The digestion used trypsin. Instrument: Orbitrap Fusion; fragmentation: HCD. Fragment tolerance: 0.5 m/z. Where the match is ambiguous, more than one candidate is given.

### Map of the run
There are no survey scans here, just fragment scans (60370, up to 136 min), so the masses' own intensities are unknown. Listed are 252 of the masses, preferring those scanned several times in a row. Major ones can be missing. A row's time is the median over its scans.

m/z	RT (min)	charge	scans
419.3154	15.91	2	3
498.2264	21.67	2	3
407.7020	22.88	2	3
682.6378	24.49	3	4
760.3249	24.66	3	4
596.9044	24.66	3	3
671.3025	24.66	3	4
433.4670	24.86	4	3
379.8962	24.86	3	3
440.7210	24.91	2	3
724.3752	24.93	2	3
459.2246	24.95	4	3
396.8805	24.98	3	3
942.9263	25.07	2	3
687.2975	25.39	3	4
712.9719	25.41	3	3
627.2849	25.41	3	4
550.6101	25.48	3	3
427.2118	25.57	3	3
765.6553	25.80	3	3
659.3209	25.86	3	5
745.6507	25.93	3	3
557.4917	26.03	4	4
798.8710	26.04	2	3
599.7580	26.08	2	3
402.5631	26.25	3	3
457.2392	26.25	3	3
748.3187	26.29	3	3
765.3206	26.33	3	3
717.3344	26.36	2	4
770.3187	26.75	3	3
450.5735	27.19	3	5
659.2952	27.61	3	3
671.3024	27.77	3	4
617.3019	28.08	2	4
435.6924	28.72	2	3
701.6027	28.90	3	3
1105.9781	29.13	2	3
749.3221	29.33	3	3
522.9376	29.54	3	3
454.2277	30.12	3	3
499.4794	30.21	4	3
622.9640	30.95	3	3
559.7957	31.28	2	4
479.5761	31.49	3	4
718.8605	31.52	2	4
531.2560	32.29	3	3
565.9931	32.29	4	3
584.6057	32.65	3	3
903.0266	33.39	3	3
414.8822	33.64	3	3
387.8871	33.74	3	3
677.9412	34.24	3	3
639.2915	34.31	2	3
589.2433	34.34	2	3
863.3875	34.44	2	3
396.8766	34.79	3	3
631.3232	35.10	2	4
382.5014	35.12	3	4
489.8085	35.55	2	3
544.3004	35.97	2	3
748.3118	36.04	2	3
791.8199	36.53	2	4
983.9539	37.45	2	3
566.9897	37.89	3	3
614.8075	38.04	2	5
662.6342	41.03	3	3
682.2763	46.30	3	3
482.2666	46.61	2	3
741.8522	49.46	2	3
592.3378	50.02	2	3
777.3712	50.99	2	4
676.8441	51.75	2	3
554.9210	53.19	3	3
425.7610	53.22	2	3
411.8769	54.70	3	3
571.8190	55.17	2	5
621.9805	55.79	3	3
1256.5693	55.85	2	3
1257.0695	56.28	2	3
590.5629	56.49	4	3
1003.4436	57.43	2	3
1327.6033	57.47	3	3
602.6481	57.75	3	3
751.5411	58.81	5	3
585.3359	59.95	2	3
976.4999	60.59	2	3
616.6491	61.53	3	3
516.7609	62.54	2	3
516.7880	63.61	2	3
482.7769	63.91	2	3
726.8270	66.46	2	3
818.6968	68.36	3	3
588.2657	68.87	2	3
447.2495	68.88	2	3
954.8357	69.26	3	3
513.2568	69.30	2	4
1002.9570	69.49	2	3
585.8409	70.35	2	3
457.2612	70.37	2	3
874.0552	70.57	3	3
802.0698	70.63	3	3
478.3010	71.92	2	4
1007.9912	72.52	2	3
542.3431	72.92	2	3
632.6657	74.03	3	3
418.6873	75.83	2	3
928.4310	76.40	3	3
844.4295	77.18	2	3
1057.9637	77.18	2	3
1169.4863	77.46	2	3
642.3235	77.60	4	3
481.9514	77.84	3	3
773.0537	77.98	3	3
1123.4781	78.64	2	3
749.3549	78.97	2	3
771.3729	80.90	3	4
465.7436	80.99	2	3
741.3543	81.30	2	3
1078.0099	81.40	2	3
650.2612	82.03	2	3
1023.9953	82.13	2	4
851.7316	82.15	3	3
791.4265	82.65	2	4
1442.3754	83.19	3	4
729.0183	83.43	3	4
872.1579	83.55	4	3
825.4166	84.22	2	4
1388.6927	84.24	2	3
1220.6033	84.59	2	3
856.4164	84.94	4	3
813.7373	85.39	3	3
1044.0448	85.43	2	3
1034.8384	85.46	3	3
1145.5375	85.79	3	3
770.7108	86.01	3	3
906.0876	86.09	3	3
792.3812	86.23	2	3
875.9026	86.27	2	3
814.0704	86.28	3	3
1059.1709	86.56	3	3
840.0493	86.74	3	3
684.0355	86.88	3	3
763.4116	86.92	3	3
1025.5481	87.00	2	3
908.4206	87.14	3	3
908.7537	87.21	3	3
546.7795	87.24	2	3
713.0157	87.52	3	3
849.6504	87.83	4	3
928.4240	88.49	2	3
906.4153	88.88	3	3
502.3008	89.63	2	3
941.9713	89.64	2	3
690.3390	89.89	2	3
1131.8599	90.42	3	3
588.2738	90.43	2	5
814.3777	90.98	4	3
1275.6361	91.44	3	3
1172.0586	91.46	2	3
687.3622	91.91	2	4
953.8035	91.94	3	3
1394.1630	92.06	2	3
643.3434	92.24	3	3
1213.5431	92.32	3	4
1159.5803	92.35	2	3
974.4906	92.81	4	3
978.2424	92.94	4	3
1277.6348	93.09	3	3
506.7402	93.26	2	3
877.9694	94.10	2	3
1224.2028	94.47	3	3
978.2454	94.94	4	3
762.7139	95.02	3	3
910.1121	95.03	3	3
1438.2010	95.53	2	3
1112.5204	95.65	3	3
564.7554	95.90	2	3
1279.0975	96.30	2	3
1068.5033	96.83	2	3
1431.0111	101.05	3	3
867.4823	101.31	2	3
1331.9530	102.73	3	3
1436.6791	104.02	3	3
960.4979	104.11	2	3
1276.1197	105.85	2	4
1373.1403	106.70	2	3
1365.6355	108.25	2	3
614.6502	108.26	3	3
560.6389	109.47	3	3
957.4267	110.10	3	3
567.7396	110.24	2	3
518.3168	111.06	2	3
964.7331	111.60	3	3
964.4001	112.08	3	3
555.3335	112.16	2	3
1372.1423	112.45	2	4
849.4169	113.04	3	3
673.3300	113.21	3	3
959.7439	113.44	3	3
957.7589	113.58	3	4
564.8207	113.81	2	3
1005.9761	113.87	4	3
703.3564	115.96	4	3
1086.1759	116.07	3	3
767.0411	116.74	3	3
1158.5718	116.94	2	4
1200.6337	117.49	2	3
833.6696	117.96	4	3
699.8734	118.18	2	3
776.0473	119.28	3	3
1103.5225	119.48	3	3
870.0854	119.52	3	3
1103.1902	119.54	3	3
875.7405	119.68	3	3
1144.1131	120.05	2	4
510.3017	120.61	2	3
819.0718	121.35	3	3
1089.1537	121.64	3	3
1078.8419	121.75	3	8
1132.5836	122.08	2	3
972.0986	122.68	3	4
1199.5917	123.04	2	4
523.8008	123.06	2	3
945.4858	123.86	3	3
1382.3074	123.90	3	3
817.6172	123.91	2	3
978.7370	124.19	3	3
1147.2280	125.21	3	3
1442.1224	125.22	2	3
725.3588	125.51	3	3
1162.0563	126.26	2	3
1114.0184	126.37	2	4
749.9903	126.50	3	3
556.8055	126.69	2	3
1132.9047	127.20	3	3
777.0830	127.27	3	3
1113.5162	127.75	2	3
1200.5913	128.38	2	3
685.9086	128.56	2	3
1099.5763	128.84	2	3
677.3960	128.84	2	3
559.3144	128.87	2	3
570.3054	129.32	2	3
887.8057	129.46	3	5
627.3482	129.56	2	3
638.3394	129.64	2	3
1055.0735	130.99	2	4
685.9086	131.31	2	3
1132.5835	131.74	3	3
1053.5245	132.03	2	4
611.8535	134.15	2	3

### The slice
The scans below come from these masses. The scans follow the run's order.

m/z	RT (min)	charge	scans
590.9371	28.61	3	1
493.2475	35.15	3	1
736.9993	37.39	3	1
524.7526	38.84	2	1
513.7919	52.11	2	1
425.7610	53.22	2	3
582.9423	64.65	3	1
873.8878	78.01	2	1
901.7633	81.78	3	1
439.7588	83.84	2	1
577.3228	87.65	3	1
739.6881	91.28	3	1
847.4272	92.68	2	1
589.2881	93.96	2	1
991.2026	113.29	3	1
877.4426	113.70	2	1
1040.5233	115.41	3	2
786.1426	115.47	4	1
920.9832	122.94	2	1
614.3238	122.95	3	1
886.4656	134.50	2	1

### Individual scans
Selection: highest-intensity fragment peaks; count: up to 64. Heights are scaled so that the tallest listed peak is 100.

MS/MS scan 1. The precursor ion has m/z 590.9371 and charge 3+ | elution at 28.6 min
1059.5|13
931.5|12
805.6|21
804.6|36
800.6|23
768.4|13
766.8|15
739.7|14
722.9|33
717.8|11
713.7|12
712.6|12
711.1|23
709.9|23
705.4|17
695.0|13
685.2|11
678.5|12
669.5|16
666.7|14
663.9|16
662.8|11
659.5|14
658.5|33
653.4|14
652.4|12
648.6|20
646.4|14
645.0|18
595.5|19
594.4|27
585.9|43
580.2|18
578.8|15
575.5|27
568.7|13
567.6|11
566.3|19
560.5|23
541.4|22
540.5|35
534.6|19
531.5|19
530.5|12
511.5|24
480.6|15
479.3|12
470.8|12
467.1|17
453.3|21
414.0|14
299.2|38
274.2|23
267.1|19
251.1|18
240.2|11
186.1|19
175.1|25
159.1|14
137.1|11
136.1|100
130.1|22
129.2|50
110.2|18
Identified fragments: 175.1 = y1, 274.2 = y2, 540.5 = y4, 669.5 = y5, 800.6 = y6, 931.5 = y7, 1059.5 = y8, 530.5 = y8^2+, 594.4 = y9^2+, 658.5 = y10^2+, 722.9 = y11^2+, 804.6 = y12^2+, 712.6 = b5, 685.2 = b10^2+, 652.4 = y5-NH3, 566.3 = b4-H2O, 299.2 = a2, 110.2 = immonium H, 136.1 = immonium Y
Best candidate: YYEKQQMMEHEVR, probability 0.99

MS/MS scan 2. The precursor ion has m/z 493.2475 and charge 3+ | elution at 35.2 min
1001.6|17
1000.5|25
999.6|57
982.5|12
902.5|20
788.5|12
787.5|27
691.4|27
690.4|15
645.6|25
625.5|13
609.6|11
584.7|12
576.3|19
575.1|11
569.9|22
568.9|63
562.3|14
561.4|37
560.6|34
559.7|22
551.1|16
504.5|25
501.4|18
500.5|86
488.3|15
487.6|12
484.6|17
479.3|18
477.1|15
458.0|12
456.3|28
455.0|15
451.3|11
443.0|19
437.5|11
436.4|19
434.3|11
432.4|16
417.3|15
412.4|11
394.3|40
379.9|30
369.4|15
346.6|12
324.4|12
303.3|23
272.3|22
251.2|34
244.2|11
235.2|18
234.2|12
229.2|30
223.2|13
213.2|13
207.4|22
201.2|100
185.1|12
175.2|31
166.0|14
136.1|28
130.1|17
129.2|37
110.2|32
Identified fragments: 175.2 = y1, 303.3 = y2, 432.4 = y3, 561.4 = y4, 690.4 = y5, 787.5 = y6, 394.3 = y6^2+, 902.5 = y7, 999.6 = y8, 500.5 = y8^2+, 568.9 = y9^2+, 379.9 = y9^3+, 625.5 = y10^2+, 229.2 = b2, 479.3 = b4, 691.4 = b6, 346.6 = b6^2+, 982.5 = y8-NH3, 201.2 = a2, 487.6 = p-H2O^3+, 110.2 = immonium H, 562.3 = y4 M+1, 1000.5 = y8 M+1
Best candidate: DLLHPS[+27.9949]PEEEKR, probability 0.90

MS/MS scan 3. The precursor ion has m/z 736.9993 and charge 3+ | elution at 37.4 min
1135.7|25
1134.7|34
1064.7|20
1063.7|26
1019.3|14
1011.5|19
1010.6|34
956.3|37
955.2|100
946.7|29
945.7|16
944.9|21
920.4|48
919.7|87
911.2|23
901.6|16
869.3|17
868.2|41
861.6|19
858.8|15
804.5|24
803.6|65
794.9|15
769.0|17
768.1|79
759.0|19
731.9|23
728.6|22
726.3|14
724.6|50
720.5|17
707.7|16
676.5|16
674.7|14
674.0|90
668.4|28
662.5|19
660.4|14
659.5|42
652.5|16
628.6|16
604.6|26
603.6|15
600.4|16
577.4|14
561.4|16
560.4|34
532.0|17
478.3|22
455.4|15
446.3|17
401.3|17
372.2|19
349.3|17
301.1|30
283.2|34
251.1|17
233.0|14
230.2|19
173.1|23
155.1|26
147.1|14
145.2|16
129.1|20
Identified fragments: 147.1 = y1, 349.3 = y3, 478.3 = y4, 577.4 = y5, 861.6 = y7, 1063.7 = y9, 1134.7 = y10, 603.6 = y11^2+, 768.1 = y14^2+, 803.6 = y15^2+, 868.2 = y16^2+, 919.7 = y17^2+, 955.2 = y18^2+, 1019.3 = y19^2+, 173.1 = b2, 301.1 = b3, 372.2 = b4, 145.2 = a2, 724.6 = y6 or y13^2+, 1064.7 = y9 M+1, 1135.7 = y10 M+1
Best candidate: ATQACEASNQAASDHFVETTK, probability 0.90

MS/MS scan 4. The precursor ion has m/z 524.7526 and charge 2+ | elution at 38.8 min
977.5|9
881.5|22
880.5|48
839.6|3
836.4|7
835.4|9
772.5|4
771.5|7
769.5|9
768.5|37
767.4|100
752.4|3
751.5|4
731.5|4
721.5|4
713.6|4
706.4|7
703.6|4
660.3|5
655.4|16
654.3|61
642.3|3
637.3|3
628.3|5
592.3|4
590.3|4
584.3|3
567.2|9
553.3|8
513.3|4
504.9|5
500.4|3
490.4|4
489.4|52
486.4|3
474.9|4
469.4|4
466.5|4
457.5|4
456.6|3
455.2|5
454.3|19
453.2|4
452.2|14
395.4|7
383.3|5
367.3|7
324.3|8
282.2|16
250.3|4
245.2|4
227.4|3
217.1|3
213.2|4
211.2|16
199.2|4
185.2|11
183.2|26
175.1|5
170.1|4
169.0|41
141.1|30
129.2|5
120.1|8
Identified fragments: 250.3 = y2, 452.2 = y4, 567.2 = y5, 654.3 = y6, 767.4 = y7, 880.5 = y8, 977.5 = y9, 489.4 = y9^2+, 169.0 = b2, 282.2 = b3, 395.4 = b4, 129.2 = y1-H2O, 637.3 = y6-NH3, 141.1 = a2, 367.3 = a4, 453.2 = y4 M+1, 655.4 = y6 M+1, 768.5 = y7 M+1, 881.5 = y8 M+1
Best candidate: APILSDSS[+27.9949]CK, probability 0.25; else APILSDS[+27.9949]SCK, probability 0.15
These differ only in where the modification sits.

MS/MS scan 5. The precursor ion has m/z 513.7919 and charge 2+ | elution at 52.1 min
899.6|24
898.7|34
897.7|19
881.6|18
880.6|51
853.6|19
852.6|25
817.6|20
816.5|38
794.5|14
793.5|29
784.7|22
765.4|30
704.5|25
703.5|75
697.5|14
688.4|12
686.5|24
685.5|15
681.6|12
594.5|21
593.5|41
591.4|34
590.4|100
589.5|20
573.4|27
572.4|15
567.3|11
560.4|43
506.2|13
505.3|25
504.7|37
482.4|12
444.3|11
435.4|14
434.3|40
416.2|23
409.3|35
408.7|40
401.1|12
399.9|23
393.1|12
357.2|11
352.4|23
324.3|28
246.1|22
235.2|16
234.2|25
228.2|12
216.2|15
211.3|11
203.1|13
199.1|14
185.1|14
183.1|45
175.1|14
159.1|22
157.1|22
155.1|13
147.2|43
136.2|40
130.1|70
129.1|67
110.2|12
Identified fragments: 147.2 = y1, 234.2 = y2, 434.3 = y4, 590.4 = y5, 703.5 = y6, 352.4 = y6^2+, 816.5 = y7, 408.7 = y7^2+, 211.3 = b2, 324.3 = b3, 593.5 = b5, 793.5 = b7, 880.6 = b8, 129.1 = y1-H2O, 216.2 = y2-H2O, 416.2 = y4-H2O, 573.4 = y5-NH3, 685.5 = y6-H2O, 183.1 = a2, 852.6 = a8, 504.7 = p-H2O^2+, 435.4 = y4 M+1, 591.4 = y5 M+1, 594.5 = b5 M+1, 704.5 = y6 M+1, 794.5 = b7 M+1, 817.6 = y7 M+1, 881.6 = b8 M+1
Best candidate: [-17.0265]-QVLIRPCSK, probability 0.90

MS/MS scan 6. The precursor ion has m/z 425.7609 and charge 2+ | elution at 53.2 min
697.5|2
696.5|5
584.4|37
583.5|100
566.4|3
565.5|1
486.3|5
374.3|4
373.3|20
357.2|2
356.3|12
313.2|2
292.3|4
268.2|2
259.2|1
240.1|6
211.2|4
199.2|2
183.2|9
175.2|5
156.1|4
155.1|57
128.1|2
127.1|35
Identified fragments: 175.2 = y1, 373.3 = y3, 486.3 = y4, 583.5 = y5, 292.3 = y5^2+, 696.5 = y6, 155.1 = b2, 268.2 = b3, 259.2 = y2-NH3, 356.3 = y3-NH3, 565.5 = y5-H2O, 566.4 = y5-NH3, 127.1 = a2, 240.1 = a3, 357.2 = y3-NH3 M+1, 374.3 = y3 M+1, 584.4 = y5 M+1, 697.5 = y6 M+1
Best candidate: GPIPLPTR, probability 0.99

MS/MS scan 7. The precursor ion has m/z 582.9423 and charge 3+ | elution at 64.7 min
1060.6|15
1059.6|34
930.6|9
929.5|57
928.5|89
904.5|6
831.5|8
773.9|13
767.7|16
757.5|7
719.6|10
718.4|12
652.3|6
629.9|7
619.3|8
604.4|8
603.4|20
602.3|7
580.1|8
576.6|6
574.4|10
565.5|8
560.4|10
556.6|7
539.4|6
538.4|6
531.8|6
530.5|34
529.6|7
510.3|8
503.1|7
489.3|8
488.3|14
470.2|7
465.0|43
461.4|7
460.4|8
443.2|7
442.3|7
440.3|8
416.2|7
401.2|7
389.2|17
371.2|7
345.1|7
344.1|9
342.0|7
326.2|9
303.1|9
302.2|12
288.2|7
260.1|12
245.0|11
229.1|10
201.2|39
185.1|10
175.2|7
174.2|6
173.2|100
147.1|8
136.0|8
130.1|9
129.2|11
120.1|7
Identified fragments: 175.2 = y1, 440.3 = y4, 603.4 = y5, 302.2 = y5^2+, 718.4 = y6, 831.5 = y7, 416.2 = y7^2+, 928.5 = y8, 465.0 = y8^2+, 1059.6 = y9, 530.5 = y9^2+, 580.1 = y10^2+, 773.9 = y14^2+, 201.2 = b2, 288.2 = b3, 460.4 = b5, 442.3 = b5-H2O, 401.2 = b8-H2O^2+, 173.2 = a2, 136.0 = immonium Y, 604.4 = y5 M+1, 929.5 = y8 M+1, 1060.6 = y9 M+1
Best candidate: SLSGDEVMPLDYHAGR, probability 0.99

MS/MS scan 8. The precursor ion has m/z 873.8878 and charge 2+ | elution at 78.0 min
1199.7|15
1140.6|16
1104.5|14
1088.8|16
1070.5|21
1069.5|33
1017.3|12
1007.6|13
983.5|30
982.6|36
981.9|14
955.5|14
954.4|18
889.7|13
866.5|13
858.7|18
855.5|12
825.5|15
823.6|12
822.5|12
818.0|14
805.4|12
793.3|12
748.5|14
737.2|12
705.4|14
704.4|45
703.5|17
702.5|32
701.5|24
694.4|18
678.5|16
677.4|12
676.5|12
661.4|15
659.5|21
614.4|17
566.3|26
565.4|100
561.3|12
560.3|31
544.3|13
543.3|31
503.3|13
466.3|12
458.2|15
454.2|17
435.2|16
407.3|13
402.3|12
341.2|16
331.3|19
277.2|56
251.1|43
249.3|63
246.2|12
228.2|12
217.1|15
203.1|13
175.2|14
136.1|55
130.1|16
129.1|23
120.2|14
Identified fragments: 565.4 = y5, 694.4 = y6, 825.5 = y7, 954.4 = y8, 1069.5 = y9, 1140.6 = y10, 277.2 = b2, 678.5 = b6, 793.3 = b7, 129.1 = y1-H2O, 677.4 = y6-NH3, 661.4 = b6-NH3, 249.3 = a2, 566.3 = y5 M+1, 955.5 = y8 M+1, 1070.5 = y9 M+1
Best candidate: YLLCNADEMEPGTYK, probability 0.90

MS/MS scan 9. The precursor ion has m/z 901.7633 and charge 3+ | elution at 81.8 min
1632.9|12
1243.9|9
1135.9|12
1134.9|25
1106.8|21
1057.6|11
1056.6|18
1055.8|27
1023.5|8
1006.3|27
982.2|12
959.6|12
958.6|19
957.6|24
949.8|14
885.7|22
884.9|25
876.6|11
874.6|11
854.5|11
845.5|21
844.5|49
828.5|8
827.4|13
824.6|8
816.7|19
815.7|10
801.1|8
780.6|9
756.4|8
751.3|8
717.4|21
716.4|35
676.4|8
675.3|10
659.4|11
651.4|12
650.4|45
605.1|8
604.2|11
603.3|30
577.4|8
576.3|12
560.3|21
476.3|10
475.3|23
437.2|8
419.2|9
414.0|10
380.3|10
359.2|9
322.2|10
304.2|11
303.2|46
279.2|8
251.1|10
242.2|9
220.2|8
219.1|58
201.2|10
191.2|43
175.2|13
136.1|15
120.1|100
Identified fragments: 175.2 = y1, 303.2 = y2, 475.3 = y4, 603.3 = y5, 716.4 = y6, 844.5 = y7, 957.6 = y8, 1056.6 = y9, 816.7 = y14^2+, 884.9 = y15^2+, 949.8 = y16^2+, 1006.3 = y17^2+, 1055.8 = y18^2+, 756.4 = y20^3+, 219.1 = b2, 322.2 = b3, 824.6 = b15^2+, 827.4 = y7-NH3, 201.2 = b2-H2O, 419.2 = b4-NH3, 576.3 = b6-H2O, 675.3 = b7-H2O, 191.2 = a2, 1134.9 = y20^2+ or b21-H2O^2+, 120.1 = immonium F, 136.1 = immonium Y, 476.3 = y4 M+1, 604.2 = y5 M+1, 717.4 = y6 M+1, 828.5 = y7-NH3 M+1, 845.5 = y7 M+1, 1057.6 = y9 M+1
Best candidate: FACNGTVIEHPEYGEVIQLQGDQR, probability 0.90

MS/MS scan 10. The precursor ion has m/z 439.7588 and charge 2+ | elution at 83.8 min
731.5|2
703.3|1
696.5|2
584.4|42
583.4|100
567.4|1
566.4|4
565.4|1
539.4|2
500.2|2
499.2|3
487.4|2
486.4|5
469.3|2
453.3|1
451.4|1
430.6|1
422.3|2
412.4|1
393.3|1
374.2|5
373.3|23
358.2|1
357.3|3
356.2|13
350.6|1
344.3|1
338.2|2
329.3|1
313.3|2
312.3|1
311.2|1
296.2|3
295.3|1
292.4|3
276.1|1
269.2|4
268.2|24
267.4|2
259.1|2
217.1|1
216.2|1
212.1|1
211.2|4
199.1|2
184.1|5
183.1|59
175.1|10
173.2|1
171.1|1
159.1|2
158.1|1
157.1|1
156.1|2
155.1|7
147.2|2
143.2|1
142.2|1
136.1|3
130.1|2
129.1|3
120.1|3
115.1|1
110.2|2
Compared with scan 6, this peptide measures about 28.00 Da heavier. Recurring here: that scan's y1, y3, y4, y5 and y5^2+. Moved by the same mass: that scan's b2 to 183.1, b3 to 296.2.
Identified fragments: 175.1 = y1, 373.3 = y3, 486.4 = y4, 583.4 = y5, 292.4 = y5^2+, 183.1 = b2, 296.2 = b3, 356.2 = y3-NH3, 566.4 = y5-NH3, 155.1 = a2, 268.2 = a3, 357.3 = y3-NH3 M+1, 374.2 = y3 M+1, 487.4 = y4 M+1, 567.4 = y5-NH3 M+1, 584.4 = y5 M+1
Best candidate: [+27.9949]-GPIPLPTR, probability 0.85

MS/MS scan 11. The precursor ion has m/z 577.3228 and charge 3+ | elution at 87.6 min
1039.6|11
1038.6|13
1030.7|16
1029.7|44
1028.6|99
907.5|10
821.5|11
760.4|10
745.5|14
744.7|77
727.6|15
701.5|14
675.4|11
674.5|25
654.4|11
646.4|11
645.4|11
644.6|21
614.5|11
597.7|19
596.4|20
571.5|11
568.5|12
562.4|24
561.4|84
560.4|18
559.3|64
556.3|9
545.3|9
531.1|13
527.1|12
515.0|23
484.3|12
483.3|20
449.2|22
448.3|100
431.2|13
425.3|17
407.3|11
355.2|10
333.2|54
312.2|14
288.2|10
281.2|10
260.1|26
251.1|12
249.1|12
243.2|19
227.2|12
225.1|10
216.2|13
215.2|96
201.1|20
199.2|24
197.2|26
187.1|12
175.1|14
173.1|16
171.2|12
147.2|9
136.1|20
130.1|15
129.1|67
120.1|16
Identified fragments: 175.1 = y1, 333.2 = y3, 448.3 = y4, 561.4 = y5, 281.2 = y5^2+, 674.5 = y6, 1028.6 = y10, 515.0 = y10^2+, 644.6 = y12^2+, 744.7 = y14^2+, 243.2 = b2, 431.2 = y4-NH3, 312.2 = b3-H2O, 425.3 = b4-H2O, 556.3 = b5-H2O, 1038.6 = b10-H2O, 215.2 = a2, 571.5 = p-H2O^3+, 449.2 = y4 M+1, 562.4 = y5 M+1, 675.4 = y6 M+1, 1029.7 = y10 M+1, 1039.6 = b10-H2O M+1
Best candidate: EISLMKPGSLLIN[+0.9840]ASR, probability 0.99

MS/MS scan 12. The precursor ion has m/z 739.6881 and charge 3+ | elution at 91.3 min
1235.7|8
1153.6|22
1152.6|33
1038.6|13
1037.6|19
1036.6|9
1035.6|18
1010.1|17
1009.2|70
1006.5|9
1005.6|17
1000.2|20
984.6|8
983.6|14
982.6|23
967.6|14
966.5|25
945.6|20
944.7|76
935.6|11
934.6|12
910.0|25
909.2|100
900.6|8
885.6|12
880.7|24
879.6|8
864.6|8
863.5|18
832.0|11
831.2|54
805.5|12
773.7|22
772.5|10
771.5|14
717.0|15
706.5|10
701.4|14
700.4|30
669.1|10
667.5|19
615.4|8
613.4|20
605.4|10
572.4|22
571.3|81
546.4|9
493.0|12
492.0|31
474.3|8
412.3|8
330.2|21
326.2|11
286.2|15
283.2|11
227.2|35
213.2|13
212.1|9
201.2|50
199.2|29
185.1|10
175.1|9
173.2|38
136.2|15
Identified fragments: 175.1 = y1, 474.3 = y4, 571.3 = y5, 286.2 = y5^2+, 700.4 = y6, 771.5 = y7, 885.6 = y8, 982.6 = y9, 492.0 = y9^2+, 667.5 = y12^2+, 717.0 = y13^2+, 773.7 = y14^2+, 831.2 = y15^2+, 880.7 = y16^2+, 909.2 = y17^2+, 944.7 = y18^2+, 1009.2 = y19^2+, 201.2 = b2, 330.2 = b3, 1035.6 = b10, 1235.7 = b12, 1000.2 = y19-H2O^2+, 863.5 = b17-H2O^2+, 173.2 = a2, 572.4 = y5 M+1, 701.4 = y6 M+1, 983.6 = y9 M+1, 1036.6 = b10 M+1
Best candidate: AEEAGVDLVEISPNAEPPVCR and a sodium ion in place of a proton (+21.982 Da), position not fixed by the fragments, probability 0.40

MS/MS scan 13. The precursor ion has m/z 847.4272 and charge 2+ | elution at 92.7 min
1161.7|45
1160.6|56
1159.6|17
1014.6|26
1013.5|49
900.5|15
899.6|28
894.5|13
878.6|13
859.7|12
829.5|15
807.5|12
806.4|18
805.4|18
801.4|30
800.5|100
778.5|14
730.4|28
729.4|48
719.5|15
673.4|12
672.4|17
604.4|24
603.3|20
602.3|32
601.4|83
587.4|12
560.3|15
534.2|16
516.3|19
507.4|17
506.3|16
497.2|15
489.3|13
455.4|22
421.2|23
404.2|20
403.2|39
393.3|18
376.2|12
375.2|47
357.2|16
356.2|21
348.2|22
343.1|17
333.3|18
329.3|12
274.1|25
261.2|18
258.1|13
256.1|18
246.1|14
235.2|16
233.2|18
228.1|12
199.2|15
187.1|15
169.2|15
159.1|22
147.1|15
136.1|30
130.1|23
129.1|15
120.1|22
Identified fragments: 147.1 = y1, 375.2 = y3, 601.4 = y5, 672.4 = y6, 729.4 = y7, 800.5 = y8, 899.6 = y9, 1013.5 = y10, 507.4 = y10^2+, 1160.6 = y11, 187.1 = b2, 274.1 = b3, 421.2 = b4, 534.2 = b5, 894.5 = b8, 129.1 = y1-H2O, 130.1 = y1-NH3, 228.1 = y2-H2O, 169.2 = b2-H2O, 256.1 = b3-H2O, 403.2 = b4-H2O, 516.3 = b5-H2O, 778.5 = b7-NH3, 159.1 = a2, 393.3 = a4, 506.3 = a5, 246.1 = a3 or y2, 120.1 = immonium F, 376.2 = y3 M+1, 602.3 = y5 M+1, 730.4 = y7 M+1, 801.4 = y8 M+1, 900.5 = y9 M+1, 1014.6 = y10 M+1, 1161.7 = y11 M+1
Best candidate: ADSFIFNVAGAPEEVK, probability 0.99

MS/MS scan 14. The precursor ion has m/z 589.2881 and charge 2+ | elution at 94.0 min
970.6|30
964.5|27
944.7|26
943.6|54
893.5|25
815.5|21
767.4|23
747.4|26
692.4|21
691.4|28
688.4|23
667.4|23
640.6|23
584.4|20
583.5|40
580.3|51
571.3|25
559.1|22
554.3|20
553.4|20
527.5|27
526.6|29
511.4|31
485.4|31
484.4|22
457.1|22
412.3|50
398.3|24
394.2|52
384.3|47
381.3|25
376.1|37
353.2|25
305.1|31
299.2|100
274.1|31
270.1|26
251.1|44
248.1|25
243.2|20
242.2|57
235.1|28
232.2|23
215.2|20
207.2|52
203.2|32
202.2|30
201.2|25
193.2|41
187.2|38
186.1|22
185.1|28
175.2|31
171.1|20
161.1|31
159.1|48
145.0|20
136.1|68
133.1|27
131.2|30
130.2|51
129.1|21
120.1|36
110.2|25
Identified fragments: 193.2 = y2, 394.2 = y5, 667.4 = y7, 242.2 = b2, 299.2 = b3, 412.3 = b4, 511.4 = b5, 175.2 = y2-H2O, 232.2 = y3-H2O, 767.4 = b7-NH3, 384.3 = a4, 159.1 = immonium W
Best candidate: LQGIVSWGSGCA, probability 0.90

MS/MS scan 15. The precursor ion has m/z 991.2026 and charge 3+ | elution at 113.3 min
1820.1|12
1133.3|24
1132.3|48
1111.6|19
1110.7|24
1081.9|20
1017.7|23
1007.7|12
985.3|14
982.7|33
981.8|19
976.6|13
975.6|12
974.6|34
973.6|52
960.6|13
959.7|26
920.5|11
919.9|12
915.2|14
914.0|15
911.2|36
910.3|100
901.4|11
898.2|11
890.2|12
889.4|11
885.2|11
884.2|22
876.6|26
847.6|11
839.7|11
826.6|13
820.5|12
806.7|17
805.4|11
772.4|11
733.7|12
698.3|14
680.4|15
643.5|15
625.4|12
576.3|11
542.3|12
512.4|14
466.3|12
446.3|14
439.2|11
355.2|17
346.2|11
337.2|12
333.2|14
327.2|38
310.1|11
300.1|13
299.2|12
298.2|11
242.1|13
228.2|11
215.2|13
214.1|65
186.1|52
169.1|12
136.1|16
Identified fragments: 333.2 = y3, 446.3 = y4, 876.6 = y8, 973.6 = y9, 1110.7 = y10, 733.7 = y13^2+, 826.6 = y15^2+, 1820.1 = y17, 910.3 = y17^2+, 1017.7 = y19^2+, 1132.3 = y21^2+, 214.1 = b2, 327.2 = b3, 228.2 = b4^2+, 512.4 = b5, 625.4 = b12^2+, 186.1 = a2, 920.5 = b9-H2O or y26^3+, 985.3 = p-H2O^3+, 974.6 = y9 M+1, 1111.6 = y10 M+1
Best candidate: NVLQGPVTEDVPASVLQ[+0.9840]LHPSLMVIADK, probability 0.80; else NVLQGPVTEDVPASVLQLHPSLMVIADK at M+1, probability 0.10
A deamidated peptide is hard to tell from a heavier isotope of the unmodified one.

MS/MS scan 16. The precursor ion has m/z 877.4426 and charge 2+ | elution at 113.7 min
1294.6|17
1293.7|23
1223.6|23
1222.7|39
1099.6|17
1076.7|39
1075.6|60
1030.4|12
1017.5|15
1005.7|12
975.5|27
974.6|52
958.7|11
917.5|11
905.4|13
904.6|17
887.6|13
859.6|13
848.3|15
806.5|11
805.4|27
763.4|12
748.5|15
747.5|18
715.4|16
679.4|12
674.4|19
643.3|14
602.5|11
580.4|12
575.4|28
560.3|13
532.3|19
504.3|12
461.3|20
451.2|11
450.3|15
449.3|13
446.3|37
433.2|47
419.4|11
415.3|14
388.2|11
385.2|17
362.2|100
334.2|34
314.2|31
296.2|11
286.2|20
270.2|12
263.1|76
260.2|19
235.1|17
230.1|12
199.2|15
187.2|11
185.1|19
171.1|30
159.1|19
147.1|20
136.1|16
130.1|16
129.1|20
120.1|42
Identified fragments: 147.1 = y1, 260.2 = y2, 446.3 = y3, 575.4 = y4, 674.4 = y5, 917.5 = y7, 974.6 = y8, 1075.6 = y9, 1222.7 = y10, 1293.7 = y11, 263.1 = b2, 362.2 = b3, 461.3 = b4, 532.3 = b5, 679.4 = b6, 129.1 = y1-H2O, 235.1 = a2, 334.2 = a3, 433.2 = a4, 504.3 = a5, 159.1 = immonium W, 975.5 = y8 M+1, 1076.7 = y9 M+1, 1223.6 = y10 M+1, 1294.6 = y11 M+1
Best candidate: FDVVAFTGNEVEWIK, probability 0.99

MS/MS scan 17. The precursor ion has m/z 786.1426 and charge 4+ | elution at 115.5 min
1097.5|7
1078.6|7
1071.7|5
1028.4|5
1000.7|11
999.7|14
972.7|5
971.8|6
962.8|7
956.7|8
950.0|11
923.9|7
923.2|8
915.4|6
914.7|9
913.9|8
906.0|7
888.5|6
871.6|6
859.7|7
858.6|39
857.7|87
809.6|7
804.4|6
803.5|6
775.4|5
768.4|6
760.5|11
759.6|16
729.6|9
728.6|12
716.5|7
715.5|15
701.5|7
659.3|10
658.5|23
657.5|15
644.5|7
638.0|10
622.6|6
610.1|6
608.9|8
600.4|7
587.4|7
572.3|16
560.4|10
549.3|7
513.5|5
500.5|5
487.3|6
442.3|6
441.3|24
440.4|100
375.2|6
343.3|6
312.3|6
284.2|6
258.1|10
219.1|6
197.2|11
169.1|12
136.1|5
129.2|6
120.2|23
Identified fragments: 343.3 = y3, 440.4 = y4, 803.5 = y7, 999.7 = y9, 759.6 = y14^2+, 857.7 = y16^2+, 572.3 = y16^3+, 913.9 = y17^2+, 375.2 = b4, 1097.5 = b11, 129.2 = y1-H2O, 258.1 = b3-H2O, 658.5 = b13^2+ or b7-H2O, 120.2 = immonium F, 441.3 = y4 M+1
Best candidate: GSMVGPFQEAAFALPVSGMDKPVFTDPPVK and a sodium ion in place of a proton (+21.982 Da), position not fixed by the fragments, probability 0.40

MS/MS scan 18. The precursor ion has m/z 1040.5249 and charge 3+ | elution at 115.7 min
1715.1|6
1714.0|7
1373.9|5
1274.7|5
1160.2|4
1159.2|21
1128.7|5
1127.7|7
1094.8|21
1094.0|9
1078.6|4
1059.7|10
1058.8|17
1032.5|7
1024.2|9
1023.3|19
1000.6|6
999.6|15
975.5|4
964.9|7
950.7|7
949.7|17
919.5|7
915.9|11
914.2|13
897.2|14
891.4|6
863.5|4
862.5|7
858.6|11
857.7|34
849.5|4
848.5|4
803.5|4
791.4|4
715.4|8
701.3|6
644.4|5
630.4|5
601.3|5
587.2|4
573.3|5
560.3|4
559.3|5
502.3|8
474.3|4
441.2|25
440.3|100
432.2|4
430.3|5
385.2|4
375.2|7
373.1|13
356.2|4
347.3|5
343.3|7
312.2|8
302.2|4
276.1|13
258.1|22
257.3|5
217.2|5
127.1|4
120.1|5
Identified fragments: 343.3 = y3, 440.3 = y4, 803.5 = y7, 999.6 = y9, 1127.7 = y10, 1714.0 = y16, 857.7 = y16^2+, 914.2 = y17^2+, 949.7 = y18^2+, 1023.3 = y19^2+, 1058.8 = y20^2+, 1094.0 = y21^2+, 897.2 = y25^3+, 915.9 = y26^3+, 276.1 = b3, 375.2 = b4, 432.2 = b5, 848.5 = y16-H2O^2+, 127.1 = b2-H2O, 258.1 = b3-H2O, 347.3 = a4, 120.1 = immonium F, 441.2 = y4 M+1, 1000.6 = y9 M+1, 1128.7 = y10 M+1, 1715.1 = y16 M+1
Best candidate: GSMVGPFQEAAFALPVSGMDKPVFTDPPVK, probability 0.99

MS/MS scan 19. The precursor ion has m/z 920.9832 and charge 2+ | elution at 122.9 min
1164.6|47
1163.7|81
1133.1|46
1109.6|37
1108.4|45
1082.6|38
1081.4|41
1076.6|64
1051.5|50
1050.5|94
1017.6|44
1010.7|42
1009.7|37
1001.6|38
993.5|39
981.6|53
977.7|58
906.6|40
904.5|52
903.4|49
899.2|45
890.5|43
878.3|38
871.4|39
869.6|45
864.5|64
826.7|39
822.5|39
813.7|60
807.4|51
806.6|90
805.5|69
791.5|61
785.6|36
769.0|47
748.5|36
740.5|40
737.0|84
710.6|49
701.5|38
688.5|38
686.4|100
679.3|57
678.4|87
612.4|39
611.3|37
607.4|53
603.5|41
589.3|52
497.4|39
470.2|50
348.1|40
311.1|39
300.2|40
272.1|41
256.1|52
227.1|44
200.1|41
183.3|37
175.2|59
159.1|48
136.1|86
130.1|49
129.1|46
Identified fragments: 175.2 = y1, 864.5 = y8, 1050.5 = y10, 1163.7 = y11, 686.4 = y13^2+, 737.0 = y14^2+, 256.1 = b3, 470.2 = b5, 607.4 = b6, 791.5 = b8, 1076.6 = b11, 589.3 = b6-H2O, 678.4 = y6 or b7, 1051.5 = y10 M+1, 1164.6 = y11 M+1
Best candidate: [+27.9949]-GIGLTHALADVSGLAFDR, probability 0.85

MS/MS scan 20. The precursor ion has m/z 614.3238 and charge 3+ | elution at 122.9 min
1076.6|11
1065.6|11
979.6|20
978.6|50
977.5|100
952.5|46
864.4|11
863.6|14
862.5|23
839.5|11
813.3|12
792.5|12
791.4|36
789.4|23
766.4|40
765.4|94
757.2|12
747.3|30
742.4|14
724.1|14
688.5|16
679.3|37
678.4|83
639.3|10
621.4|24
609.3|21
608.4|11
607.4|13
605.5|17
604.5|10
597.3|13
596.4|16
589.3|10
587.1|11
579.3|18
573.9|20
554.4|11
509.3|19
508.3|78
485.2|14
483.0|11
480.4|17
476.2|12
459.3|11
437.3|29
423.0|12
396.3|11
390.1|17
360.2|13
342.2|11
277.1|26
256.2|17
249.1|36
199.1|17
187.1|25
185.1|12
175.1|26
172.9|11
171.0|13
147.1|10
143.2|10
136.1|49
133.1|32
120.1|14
Same neutral mass as scan 19, at another charge and at about the same time. Recurring here: that scan's b3, b6, b8, b11 and y1.
Identified fragments: 175.1 = y1, 437.3 = y3, 508.3 = y4, 621.4 = y5, 765.4 = y7, 199.1 = b2, 256.2 = b3, 607.4 = b6, 791.4 = b8, 396.3 = b8^2+, 862.5 = b9, 977.5 = b10, 1076.6 = b11, 423.0 = b9-H2O^2+, 480.4 = b10-H2O^2+, 678.4 = y6 or b7, 120.1 = immonium F, 509.3 = y4 M+1, 766.4 = y7 M+1, 792.5 = b8 M+1, 863.6 = b9 M+1, 978.6 = b10 M+1
Best candidate: [+27.9949]-GIGLTHALADVSGLAFDR, probability 0.80

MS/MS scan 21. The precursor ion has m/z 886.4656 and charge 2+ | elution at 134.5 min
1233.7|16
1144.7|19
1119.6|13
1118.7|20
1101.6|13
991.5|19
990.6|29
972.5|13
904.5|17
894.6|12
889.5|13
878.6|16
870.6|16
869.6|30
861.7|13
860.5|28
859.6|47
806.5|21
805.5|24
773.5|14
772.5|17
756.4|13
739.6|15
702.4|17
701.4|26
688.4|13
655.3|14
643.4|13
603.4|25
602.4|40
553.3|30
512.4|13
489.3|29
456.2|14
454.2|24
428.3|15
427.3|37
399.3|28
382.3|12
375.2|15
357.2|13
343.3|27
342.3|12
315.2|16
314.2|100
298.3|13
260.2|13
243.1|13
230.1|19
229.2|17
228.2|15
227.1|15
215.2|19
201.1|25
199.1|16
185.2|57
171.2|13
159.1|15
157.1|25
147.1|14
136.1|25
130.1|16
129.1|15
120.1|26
Identified fragments: no assignments
Best candidate: unknown

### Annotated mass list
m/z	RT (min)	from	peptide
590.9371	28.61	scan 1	YYEKQQMMEHEVR
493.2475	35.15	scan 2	DLLHPS[+27.9949]PEEEKR
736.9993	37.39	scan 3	ATQACEASNQAASDHFVETTK
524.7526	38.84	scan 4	APILSDSS[+27.9949]CK (only a guess)
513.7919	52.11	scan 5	[-17.0265]-QVLIRPCSK
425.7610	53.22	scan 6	GPIPLPTR
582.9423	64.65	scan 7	SLSGDEVMPLDYHAGR
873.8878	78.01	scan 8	YLLCNADEMEPGTYK
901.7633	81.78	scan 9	FACNGTVIEHPEYGEVIQLQGDQR
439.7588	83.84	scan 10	[+27.9949]-GPIPLPTR
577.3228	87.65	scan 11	EISLMKPGSLLIN[+0.9840]ASR
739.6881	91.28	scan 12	AEEAGVDLVEISPNAEPPVCR plus a sodium ion in place of a proton (+21.982 Da), site not determined (only a guess)
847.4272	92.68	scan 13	ADSFIFNVAGAPEEVK
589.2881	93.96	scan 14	LQGIVSWGSGCA
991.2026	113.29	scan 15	NVLQGPVTEDVPASVLQ[+0.9840]LHPSLMVIADK (uncertain)
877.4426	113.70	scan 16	FDVVAFTGNEVEWIK
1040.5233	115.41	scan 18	GSMVGPFQEAAFALPVSGMDKPVFTDPPVK
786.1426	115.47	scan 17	GSMVGPFQEAAFALPVSGMDKPVFTDPPVK, carrying a sodium ion in place of a proton (+21.982 Da) at an undetermined site (only a guess)
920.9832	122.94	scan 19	[+27.9949]-GIGLTHALADVSGLAFDR
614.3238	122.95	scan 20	[+27.9949]-GIGLTHALADVSGLAFDR (uncertain)
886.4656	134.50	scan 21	not assigned